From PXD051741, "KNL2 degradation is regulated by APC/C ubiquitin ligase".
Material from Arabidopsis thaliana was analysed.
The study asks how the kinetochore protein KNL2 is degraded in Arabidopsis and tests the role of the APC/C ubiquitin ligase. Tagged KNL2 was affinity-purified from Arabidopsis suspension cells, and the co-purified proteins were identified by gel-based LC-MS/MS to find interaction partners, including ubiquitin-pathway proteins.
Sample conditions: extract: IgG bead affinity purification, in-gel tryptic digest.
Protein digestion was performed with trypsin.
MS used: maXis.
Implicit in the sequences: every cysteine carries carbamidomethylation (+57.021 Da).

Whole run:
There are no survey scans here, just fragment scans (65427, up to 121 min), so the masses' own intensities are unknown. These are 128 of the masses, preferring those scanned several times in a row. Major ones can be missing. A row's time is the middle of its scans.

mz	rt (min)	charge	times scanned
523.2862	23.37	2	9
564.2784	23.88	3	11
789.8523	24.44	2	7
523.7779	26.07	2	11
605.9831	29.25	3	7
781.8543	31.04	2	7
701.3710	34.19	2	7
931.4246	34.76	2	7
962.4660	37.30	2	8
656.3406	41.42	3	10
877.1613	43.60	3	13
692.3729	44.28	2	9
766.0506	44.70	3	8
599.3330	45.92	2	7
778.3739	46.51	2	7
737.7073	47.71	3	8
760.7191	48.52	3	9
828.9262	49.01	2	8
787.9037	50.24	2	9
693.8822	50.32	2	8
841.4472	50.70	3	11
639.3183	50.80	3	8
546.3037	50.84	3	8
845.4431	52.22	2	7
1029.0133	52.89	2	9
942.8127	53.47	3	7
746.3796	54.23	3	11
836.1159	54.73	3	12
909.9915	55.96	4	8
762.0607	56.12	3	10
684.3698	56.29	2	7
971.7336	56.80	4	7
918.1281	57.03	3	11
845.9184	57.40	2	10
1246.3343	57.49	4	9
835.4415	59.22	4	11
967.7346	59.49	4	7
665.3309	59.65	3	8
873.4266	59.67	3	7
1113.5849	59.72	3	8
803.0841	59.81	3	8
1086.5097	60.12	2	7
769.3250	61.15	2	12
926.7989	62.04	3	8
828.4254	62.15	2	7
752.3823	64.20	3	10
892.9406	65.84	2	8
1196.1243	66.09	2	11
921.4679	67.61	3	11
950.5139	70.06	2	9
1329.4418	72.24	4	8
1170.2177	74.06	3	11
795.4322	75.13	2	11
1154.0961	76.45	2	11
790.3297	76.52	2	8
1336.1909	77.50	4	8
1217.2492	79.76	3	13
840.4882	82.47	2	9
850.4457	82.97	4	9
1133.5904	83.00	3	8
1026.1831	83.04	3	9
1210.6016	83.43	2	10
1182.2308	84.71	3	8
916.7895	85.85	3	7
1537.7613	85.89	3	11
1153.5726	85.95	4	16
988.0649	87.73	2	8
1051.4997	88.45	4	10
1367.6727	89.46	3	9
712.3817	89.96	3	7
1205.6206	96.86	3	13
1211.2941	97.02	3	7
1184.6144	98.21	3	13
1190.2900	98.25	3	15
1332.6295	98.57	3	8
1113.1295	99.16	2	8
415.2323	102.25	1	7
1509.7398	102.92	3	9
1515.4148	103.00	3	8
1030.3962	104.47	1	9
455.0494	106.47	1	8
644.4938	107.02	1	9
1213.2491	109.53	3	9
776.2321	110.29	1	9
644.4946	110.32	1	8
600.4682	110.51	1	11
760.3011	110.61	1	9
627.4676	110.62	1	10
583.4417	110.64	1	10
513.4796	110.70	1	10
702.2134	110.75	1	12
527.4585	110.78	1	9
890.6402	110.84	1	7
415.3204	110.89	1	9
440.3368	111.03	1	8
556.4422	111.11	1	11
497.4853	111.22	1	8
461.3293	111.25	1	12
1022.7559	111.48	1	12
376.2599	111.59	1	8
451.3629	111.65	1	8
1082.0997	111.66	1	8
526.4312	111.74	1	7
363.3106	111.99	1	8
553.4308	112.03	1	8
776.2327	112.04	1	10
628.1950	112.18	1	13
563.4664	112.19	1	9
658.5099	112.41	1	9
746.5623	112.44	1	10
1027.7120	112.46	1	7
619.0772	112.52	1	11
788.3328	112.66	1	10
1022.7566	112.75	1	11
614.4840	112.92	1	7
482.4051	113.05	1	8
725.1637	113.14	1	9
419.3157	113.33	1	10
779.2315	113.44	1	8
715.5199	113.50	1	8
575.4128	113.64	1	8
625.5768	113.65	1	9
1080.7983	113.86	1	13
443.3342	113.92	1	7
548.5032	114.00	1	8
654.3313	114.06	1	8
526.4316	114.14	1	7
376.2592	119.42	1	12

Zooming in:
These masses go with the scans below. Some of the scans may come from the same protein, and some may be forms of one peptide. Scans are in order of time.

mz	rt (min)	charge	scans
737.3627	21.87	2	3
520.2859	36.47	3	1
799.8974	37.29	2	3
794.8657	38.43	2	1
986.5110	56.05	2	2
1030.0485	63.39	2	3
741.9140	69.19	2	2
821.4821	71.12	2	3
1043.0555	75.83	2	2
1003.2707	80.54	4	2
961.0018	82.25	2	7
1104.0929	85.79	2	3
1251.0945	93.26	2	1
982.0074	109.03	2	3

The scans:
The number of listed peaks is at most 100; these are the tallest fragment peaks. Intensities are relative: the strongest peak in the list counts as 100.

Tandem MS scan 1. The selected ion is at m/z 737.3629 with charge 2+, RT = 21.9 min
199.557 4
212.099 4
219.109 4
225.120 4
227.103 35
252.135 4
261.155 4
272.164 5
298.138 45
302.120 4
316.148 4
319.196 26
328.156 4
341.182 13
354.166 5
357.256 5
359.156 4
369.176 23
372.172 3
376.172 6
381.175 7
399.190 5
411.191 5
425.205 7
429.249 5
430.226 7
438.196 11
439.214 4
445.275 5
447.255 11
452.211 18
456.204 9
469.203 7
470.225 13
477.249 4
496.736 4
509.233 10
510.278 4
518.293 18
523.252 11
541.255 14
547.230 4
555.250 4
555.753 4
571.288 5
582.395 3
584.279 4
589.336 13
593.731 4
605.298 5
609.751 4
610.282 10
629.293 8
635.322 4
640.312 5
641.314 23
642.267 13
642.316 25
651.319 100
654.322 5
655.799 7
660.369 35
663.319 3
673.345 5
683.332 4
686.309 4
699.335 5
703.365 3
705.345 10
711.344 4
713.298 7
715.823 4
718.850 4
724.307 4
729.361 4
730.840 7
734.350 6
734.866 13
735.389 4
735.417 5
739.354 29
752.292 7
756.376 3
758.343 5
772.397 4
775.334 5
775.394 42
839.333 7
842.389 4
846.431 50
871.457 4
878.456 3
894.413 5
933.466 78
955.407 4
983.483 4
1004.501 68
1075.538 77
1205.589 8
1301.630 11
Top hit: ATPEAASADAAAQTAK, 0.99
Protein: Exocyst complex component SEC8 (SEC8, Q93YU5)
Labelled peaks:
- 227.103: internal-PE
- 252.135: b3-H2O
- 298.138: internal-PEA
- 319.196: y3
- 359.156: internal-EAAS
- 369.176: internal-PEAA
- 381.175: b4-H2O
- 399.190: b4
- 429.249: y4-H2O
- 430.226: y4-NH3
- 447.255: y4
- 452.211: b5-H2O
- 470.225: b5
- 518.293: y5
- 523.252: b6-H2O
- 541.255: b6
- 589.336: y6
- 610.282: b7-H2O
- 642.316: y14-H2O 2+
- 651.319: y14 2+
- 660.369: y7
- 699.335: b8
- 775.394: y8
- 846.431: y9
- 933.466: y10
- 1004.501: y11
- 1075.538: y12
- 1301.630: y14

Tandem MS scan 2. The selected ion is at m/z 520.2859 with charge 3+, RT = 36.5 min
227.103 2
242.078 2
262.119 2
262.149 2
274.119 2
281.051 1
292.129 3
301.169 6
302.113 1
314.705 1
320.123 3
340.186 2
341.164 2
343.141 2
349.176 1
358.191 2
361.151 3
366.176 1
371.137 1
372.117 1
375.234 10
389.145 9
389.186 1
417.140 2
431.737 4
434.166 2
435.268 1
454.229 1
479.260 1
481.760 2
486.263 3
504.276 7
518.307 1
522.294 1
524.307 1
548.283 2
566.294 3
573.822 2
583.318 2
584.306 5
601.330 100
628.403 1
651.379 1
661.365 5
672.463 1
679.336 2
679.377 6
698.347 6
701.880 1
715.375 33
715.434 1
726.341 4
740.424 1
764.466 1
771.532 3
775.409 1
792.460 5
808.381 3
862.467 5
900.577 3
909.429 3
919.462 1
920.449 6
Top hit: GVQQAISSAAAFRPR, 0.60
Protein: Exocyst complex component SEC8 (SEC8, Q93YU5), if the peptide is right
Labelled peaks:
- 481.760: y9 2+
- 573.822: y11 2+
- 701.880: y13 2+
Looks chimeric with: HEVLSLLVK [z=2] - b3 366.176, b4 479.260, b5 566.294, y6 672.463, b6 679.377, y7 771.532, b7 792.460, y8 900.577

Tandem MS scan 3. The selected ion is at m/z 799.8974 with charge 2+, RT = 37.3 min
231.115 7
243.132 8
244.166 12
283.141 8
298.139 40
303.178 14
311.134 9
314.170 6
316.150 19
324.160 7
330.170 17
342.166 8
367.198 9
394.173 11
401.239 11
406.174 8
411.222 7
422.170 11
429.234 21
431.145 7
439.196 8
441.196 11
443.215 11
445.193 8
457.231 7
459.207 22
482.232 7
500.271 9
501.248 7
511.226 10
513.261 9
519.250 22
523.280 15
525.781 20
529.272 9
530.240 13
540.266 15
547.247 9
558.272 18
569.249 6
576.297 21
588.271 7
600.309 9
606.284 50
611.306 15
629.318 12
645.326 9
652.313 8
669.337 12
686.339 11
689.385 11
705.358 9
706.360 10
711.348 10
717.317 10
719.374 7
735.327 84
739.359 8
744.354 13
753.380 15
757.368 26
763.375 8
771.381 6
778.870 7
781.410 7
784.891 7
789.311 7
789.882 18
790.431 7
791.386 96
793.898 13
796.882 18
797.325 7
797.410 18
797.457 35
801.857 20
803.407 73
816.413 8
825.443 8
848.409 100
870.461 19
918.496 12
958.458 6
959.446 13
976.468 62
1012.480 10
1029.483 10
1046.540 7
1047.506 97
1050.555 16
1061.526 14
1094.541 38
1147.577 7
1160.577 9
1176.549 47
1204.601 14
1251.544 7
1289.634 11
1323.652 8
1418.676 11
Top hit: QFYVNVEKEEWK, 0.98
Protein: Eukaryotic initiation factor 4A-1 (EIF4A1, P41376)
Labelled peaks:
- 422.170: b3-NH3
- 439.196: b3
- 652.313: b5
- 719.374: y5
- 791.386: parent-NH3 2+
- 848.409: y6
- 1061.526: y8
- 1160.577: y9
- 1323.652: y10

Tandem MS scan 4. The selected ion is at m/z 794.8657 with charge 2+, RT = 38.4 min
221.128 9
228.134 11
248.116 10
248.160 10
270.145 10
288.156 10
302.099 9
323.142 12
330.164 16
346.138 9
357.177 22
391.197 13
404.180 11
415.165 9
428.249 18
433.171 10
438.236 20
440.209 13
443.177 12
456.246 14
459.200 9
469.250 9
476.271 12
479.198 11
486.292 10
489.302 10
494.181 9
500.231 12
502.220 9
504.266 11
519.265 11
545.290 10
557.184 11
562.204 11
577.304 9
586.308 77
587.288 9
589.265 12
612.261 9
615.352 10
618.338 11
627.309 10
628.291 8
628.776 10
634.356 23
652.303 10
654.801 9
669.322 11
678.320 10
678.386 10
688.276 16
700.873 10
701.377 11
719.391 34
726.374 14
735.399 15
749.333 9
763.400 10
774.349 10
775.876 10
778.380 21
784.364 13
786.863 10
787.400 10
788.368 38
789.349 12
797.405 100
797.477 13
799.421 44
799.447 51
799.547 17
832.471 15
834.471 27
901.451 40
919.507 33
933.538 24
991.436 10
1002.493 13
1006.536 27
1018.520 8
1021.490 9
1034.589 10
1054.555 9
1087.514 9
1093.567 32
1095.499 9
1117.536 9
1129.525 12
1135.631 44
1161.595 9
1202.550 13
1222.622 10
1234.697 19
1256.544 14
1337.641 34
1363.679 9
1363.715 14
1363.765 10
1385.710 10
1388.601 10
Top hit: LSGEDGEISDPQWR, 0.90
Protein: Nuclear pore complex protein NUP85 (NUP85, Q8RXH2)
Labelled peaks:
- 502.220: b5
- 586.308: y4
- 688.276: b7
- 788.368: y6
- 901.451: y7
- 1087.514: y9
- 1202.550: y10
- 1388.601: y12
Looks chimeric with: FTDESSSLTEQITK [z=2] - y2 248.160, y4 489.302, y6 719.391, y7 832.471, y8 919.507, y9 1006.536, y10 1093.567, y11 1222.622, y12 1337.641

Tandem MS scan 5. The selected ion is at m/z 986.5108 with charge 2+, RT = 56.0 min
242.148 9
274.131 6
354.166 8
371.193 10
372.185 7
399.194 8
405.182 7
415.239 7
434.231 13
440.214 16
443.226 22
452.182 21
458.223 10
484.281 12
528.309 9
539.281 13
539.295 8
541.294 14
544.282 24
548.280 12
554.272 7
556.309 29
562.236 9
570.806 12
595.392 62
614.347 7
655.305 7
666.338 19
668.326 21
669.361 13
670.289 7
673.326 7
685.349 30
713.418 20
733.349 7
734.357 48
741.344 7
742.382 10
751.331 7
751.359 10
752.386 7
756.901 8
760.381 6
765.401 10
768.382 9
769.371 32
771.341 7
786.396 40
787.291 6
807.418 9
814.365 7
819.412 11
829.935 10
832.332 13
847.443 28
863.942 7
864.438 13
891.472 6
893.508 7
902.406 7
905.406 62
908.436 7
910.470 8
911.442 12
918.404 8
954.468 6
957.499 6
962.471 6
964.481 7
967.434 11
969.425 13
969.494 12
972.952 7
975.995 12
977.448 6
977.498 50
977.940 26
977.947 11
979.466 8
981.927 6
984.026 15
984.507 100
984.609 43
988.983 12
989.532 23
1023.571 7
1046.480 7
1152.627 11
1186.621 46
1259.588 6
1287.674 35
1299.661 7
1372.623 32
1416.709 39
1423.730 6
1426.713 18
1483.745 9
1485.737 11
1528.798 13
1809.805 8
Top hit: LNTNLETPEIIWNSATR, 0.99
Protein: DnaJ homolog subfamily C GRV2 (GRV2, F4IVL6)
Labelled peaks:
- 434.231: y4
- 443.226: b4
- 458.223: internal-TNLE
- 539.281: b5-NH3
- 548.280: y5
- 556.309: b5
- 668.326: b6-NH3
- 685.349: b6
- 734.357: y6
- 756.901: y13-NH3 2+
- 765.401: y13 2+
- 768.382: b7-H2O
- 769.371: b7-NH3
- 786.396: b7
- 847.443: y7
- 863.942: y15-H2O 2+
- 864.438: y15-NH3 2+
- 977.498: parent-H2O 2+
- 1186.621: y10
- 1287.674: y11
- 1416.709: y12

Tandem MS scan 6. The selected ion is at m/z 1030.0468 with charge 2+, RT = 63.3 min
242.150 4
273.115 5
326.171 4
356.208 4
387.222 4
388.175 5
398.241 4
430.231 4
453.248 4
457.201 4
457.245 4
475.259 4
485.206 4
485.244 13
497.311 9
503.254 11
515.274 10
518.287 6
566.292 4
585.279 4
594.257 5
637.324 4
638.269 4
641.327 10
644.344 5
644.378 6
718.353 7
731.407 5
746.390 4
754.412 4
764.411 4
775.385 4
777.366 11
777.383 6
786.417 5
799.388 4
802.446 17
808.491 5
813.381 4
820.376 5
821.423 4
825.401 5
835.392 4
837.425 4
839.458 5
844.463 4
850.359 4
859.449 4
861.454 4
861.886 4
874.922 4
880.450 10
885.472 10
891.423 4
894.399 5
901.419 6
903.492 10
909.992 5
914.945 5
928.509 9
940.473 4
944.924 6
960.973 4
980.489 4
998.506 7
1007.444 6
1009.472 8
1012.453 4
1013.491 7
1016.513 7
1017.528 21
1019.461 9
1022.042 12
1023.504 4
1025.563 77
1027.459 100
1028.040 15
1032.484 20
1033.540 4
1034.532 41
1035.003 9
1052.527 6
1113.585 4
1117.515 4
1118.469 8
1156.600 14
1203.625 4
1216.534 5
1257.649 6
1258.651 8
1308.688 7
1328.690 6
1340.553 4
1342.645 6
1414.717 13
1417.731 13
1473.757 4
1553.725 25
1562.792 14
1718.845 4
Top hit: IQVGVFSATMPPEALEITR, 0.99
Protein: Eukaryotic initiation factor 4A-1 (EIF4A1, P41376) (or a close relative)
Labelled peaks:
- 242.150: b2
- 398.241: b4
- 497.311: b5
- 518.287: y4
- 644.378: b6
- 731.407: b7
- 802.446: b8
- 885.472: b9-H2O
- 903.492: b9
- 928.509: y8
- 1016.513: b10-H2O
- 1025.563: y9
- 1034.532: b10
- 1113.585: b11-H2O
- 1156.600: y10
- 1257.649: y11
- 1258.651: y11 isotope
- 1328.690: y12
- 1562.792: y14

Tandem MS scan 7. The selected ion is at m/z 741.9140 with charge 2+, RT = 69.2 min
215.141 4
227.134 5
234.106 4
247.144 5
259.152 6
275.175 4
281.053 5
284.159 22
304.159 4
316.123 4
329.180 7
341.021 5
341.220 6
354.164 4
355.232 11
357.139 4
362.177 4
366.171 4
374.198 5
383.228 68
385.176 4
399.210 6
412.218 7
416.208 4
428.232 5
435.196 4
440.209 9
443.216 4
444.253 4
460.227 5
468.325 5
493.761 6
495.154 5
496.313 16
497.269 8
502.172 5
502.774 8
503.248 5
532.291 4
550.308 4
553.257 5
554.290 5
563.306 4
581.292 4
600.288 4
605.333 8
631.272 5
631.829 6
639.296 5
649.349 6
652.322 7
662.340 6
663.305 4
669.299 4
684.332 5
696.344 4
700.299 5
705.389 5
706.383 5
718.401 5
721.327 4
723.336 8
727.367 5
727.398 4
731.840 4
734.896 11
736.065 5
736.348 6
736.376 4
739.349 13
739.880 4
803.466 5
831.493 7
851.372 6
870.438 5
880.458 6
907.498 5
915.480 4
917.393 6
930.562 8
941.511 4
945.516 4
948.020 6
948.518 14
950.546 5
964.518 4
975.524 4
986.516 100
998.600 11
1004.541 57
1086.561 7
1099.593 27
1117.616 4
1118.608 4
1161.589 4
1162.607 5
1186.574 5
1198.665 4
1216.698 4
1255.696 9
Top hit: (pyro)-QLEAQVLTIDTLR, 0.90
Protein: SMAD/FHA domain-containing protein (At2g45460, F4IG63)
Labelled peaks:
- 354.164: b3
- 553.257: b5
- 652.322: b6
- 718.401: y6
- 831.493: y7
- 930.562: y8

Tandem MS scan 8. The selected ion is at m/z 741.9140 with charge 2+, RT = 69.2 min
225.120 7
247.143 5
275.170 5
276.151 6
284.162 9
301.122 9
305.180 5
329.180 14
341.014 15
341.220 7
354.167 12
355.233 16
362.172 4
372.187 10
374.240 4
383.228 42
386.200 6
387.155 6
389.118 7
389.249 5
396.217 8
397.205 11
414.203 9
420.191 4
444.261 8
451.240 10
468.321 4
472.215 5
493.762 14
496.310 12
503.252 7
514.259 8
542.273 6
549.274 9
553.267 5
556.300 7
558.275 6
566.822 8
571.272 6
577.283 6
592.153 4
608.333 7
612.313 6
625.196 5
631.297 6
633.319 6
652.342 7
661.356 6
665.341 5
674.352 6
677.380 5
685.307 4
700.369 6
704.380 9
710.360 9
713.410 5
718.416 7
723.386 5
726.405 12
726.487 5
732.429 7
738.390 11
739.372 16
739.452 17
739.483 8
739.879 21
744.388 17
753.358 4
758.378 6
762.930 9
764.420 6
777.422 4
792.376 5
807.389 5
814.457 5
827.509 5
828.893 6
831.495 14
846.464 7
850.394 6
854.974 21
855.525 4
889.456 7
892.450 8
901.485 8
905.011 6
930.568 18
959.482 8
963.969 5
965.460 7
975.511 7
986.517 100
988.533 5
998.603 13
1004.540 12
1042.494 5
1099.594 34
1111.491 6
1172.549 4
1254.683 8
Same precursor as scan 7 and at about the same time. The peaks in common include scan 7's b3, b5, y6, y7 and y8.
Top hit: (pyro)-QLEAQVLTIDTLR, 0.90
Protein: SMAD/FHA domain-containing protein (At2g45460, F4IG63)
Labelled peaks:
- 225.120: b2
- 354.167: b3
- 389.249: y3
- 553.267: b5
- 652.342: b6
- 677.380: y12-H2O 2+
- 718.416: y6
- 814.457: y7-NH3
- 831.495: y7
- 930.568: y8

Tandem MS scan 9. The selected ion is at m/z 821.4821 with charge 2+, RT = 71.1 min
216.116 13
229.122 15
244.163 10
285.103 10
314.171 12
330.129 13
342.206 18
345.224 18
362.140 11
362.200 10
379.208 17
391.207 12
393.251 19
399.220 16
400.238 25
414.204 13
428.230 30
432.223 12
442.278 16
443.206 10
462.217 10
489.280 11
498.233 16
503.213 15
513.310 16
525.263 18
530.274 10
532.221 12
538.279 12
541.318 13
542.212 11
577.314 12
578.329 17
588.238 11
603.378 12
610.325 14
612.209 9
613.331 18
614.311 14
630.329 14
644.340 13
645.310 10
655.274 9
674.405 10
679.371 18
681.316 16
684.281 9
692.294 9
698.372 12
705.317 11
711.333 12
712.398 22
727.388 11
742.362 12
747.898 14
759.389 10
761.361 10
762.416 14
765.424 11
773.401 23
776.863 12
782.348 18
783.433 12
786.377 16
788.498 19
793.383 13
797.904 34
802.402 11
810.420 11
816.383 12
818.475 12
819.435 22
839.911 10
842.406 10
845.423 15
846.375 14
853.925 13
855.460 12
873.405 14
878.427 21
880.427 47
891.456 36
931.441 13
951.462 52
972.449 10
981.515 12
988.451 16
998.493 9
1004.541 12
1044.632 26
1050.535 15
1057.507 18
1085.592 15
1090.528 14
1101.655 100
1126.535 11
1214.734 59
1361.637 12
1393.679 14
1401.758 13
Top hit: AIGWLGGSILALETLK, 0.90
Protein: DnaJ homolog subfamily C GRV2 (GRV2, F4IVL6)
Labelled peaks:
- 400.238: a4
- 428.230: b4
- 442.278: y8-NH3 2+
- 541.318: b5
- 603.378: y5
- 674.405: y6
- 855.460: b9
- 1044.632: y10
- 1101.655: y11
- 1214.734: y12

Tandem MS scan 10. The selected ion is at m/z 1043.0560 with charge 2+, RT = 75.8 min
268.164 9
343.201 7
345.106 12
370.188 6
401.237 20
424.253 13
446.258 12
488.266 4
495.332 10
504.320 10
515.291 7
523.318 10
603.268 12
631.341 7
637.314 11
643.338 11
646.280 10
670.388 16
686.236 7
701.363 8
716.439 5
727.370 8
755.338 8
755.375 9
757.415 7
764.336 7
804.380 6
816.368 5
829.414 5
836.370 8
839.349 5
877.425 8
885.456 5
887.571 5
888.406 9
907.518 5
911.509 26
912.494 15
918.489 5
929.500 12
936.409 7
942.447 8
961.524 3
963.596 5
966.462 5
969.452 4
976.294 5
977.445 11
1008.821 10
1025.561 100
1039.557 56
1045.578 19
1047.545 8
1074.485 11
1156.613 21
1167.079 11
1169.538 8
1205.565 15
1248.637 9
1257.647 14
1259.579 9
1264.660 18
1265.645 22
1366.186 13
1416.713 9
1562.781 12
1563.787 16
Top hit: (+26)-IQVGVFSATMPPEALEITR, 0.40
Protein: Eukaryotic initiation factor 4A-1 (EIF4A1, P41376) (or a close relative), if the peptide is right
Labelled peaks:
- 268.164: b2
- 424.253: b4
- 523.318: b5
- 637.314: internal-PPEALE
- 670.388: b6
- 757.415: b7
- 911.509: b9-H2O
- 912.494: b9-NH3
- 929.500: b9
- 1025.561: y9
- 1156.613: y10
- 1257.647: y11
- 1562.781: y14
- 1563.787: y14 isotope

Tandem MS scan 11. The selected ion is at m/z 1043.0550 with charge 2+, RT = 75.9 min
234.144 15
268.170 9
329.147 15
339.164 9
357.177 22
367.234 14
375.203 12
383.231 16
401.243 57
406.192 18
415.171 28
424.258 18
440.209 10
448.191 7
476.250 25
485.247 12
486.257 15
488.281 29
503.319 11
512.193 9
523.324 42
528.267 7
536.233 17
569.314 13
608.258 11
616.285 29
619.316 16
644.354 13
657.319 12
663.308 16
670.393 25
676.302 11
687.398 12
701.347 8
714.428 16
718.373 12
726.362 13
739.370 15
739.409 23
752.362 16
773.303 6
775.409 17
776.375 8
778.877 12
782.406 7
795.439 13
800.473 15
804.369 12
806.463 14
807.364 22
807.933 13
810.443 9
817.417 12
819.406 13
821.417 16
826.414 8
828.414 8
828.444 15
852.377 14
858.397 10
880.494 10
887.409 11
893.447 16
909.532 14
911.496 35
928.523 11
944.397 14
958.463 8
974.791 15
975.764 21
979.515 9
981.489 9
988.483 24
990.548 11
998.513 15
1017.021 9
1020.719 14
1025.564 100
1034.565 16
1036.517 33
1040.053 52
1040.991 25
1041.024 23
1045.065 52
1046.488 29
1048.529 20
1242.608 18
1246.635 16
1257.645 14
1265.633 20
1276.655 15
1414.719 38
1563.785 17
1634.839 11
Top hit: (+26)-IQVGVFSATMPPEALEITR, 0.40
Protein: Eukaryotic initiation factor 4A-1 (EIF4A1, P41376) (or a close relative), if the peptide is right
Labelled peaks:
- 268.170: b2
- 367.234: b3
- 424.258: b4
- 523.324: b5
- 670.393: b6
- 739.409: b7-H2O
- 810.443: b8-H2O
- 911.496: b9-H2O
- 928.523: y8
- 1025.564: y9
- 1257.645: y11

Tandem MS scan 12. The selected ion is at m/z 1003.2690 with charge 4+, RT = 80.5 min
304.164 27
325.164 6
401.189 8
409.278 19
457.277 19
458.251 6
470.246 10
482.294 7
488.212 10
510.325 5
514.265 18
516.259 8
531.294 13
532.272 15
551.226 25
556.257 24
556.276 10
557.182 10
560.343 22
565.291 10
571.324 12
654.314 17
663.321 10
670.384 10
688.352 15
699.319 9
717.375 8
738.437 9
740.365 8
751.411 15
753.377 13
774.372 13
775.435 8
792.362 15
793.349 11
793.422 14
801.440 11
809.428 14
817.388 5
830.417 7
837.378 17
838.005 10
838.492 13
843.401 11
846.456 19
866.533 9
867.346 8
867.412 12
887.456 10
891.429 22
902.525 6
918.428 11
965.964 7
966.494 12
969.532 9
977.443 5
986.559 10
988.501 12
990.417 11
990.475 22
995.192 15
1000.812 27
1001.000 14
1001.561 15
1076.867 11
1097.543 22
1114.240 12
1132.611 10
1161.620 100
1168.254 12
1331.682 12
Top hit: VPVLTPTQVGDAALSILHSMVSAHSDLDDAGEIVTPTPR, 0.60
Protein: a variant or close relative of DnaJ homolog subfamily C GRV2 (GRV2, F4IVL6), if the peptide is right
Labelled peaks:
- 409.278: b4
- 510.325: b5
- 670.384: y6
- 969.532: y9
- 990.475: y19 2+

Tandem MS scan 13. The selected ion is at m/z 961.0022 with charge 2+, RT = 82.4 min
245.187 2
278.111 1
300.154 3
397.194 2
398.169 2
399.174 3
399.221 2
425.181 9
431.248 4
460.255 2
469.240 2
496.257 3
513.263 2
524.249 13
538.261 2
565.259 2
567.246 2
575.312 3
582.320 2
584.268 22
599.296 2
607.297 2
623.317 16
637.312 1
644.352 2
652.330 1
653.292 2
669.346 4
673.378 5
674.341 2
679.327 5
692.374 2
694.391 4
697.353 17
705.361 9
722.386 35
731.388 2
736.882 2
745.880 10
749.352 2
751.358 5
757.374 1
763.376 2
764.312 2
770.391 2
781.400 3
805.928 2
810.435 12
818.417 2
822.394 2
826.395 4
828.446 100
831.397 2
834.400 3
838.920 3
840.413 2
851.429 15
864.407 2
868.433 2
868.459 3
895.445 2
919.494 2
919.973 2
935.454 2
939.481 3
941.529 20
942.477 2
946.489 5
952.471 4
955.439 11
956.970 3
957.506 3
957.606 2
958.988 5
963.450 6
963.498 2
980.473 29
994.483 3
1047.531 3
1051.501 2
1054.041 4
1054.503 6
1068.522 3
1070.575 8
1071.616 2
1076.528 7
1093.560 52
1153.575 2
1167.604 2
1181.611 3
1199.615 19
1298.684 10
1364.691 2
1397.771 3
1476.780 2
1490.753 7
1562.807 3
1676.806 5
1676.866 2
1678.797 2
Top hit: FYNVVVEELPSNVADLL, 0.99
Protein: Eukaryotic initiation factor 4A-1 (EIF4A1, P41376) (or a close relative)
Labelled peaks:
- 245.187: y2
- 278.111: internal-YN
- 300.154: internal-ADL
- 399.221: internal-VADL
- 425.181: b3
- 431.248: y4
- 469.240: internal-PSNVA
- 496.257: a4
- 524.249: b4
- 584.268: internal-PSNVAD
- 623.317: b5
- 644.352: y6
- 694.391: a6
- 705.361: b6-NH3
- 722.386: b6
- 731.388: y7
- 810.435: y8-H2O
- 828.446: y8
- 834.400: b7-NH3
- 851.429: b7
- 941.529: y9
- 952.471: a8
- 963.450: b8-NH3
- 980.473: b8
- 1070.575: y10
- 1076.528: b9-NH3
- 1093.560: b9
- 1181.611: y11-H2O
- 1199.615: y11
- 1298.684: y12
- 1397.771: y13
- 1490.753: b13
- 1676.806: b15

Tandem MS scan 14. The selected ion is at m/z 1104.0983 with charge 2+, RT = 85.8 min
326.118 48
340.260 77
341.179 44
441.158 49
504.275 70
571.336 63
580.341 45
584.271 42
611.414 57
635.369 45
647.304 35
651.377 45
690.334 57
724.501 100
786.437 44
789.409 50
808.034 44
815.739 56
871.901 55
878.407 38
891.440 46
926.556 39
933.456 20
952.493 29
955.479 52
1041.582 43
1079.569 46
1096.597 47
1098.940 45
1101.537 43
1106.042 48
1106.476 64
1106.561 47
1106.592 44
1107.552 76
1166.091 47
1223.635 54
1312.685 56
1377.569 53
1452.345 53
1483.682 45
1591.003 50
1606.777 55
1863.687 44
Top hit: LILLASLSDSLEYVADSIER, 0.90
Protein: Exocyst complex component SEC8 (SEC8, Q93YU5)
Labelled peaks:
- 340.260: b3
- 504.275: y4
- 611.414: b6
- 690.334: y6
- 724.501: b7
- 789.409: y7
- 926.556: b9
- 1483.682: y13

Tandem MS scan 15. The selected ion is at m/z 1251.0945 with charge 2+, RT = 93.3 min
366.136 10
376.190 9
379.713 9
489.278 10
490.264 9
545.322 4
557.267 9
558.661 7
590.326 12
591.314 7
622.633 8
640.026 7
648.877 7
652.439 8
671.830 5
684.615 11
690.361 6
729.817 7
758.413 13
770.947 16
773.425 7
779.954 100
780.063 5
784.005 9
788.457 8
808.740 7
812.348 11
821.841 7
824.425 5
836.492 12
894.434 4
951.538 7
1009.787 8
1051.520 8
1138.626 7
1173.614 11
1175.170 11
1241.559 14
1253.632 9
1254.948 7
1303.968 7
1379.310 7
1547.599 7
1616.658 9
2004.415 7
Top hit: unassigned

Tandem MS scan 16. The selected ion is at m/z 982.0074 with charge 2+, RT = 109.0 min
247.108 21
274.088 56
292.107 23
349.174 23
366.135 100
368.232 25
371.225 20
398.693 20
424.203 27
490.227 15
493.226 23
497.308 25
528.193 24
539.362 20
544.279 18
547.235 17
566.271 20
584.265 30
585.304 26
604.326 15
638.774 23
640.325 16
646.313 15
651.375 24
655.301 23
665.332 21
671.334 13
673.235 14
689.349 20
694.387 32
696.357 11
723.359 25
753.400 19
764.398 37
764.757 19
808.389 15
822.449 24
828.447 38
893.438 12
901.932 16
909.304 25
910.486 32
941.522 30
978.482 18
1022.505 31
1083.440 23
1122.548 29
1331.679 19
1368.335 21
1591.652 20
Top hit: (ac)-FYNVVVEELPSNVADLL, 0.35
Protein: Eukaryotic initiation factor 4A-1 (EIF4A1, P41376) (or a close relative), if the peptide is right
Labelled peaks:
- 566.271: b4
- 665.332: b5
- 764.398: b6
- 828.447: y8
- 893.438: b7
- 941.522: y9

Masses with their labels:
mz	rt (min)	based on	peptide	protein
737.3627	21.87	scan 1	ATPEAASADAAAQTAK	SEC8
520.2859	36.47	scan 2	GVQQAISSAAAFRPR (uncertain)	SEC8, if the peptide is right
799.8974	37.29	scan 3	QFYVNVEKEEWK	EIF4A1
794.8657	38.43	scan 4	LSGEDGEISDPQWR	NUP85
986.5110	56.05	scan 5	LNTNLETPEIIWNSATR	GRV2
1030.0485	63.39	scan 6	IQVGVFSATMPPEALEITR	EIF4A1 (or a close relative)
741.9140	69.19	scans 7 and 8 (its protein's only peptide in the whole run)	(pyro)-QLEAQVLTIDTLR	SMAD/FHA domain-containing protein (F4IG63) (rests on one peptide)
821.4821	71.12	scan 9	AIGWLGGSILALETLK	GRV2
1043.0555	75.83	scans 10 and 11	(+26)-IQVGVFSATMPPEALEITR (only a guess)	EIF4A1 (or a close relative), if the peptide is right
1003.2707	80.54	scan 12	VPVLTPTQVGDAALSILHSMVSAHSDLDDAGEIVTPTPR (uncertain)	a variant or close relative of GRV2, if the peptide is right
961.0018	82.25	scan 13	FYNVVVEELPSNVADLL	EIF4A1 (or a close relative)
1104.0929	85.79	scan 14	LILLASLSDSLEYVADSIER	SEC8
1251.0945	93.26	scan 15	unknown	-
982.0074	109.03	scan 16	(ac)-FYNVVVEELPSNVADLL (only a guess)	EIF4A1 (or a close relative), if the peptide is right

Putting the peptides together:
- Scans 1 and 14: 2 peptides of Exocyst complex component SEC8 (SEC8, Q93YU5). These scans cover residues 528-543 and 815-834 of its 1053 residues. Scan 2 may belong here too.
- Scans 3, 6 and 13: 3 peptides of Eukaryotic initiation factor 4A-1 (EIF4A1, P41376). These scans cover residues 213-231, 254-265 and 396-412 of its 412 residues. 2 of the peptides could also come from a close relative. Scans 10, 11 and 16 may belong here too.
- Scans 5 and 9: 2 peptides of DnaJ homolog subfamily C GRV2 (GRV2, F4IVL6). These scans cover residues 1857-1873 and 2408-2423 of its 2554 residues. Scan 12 may belong here too.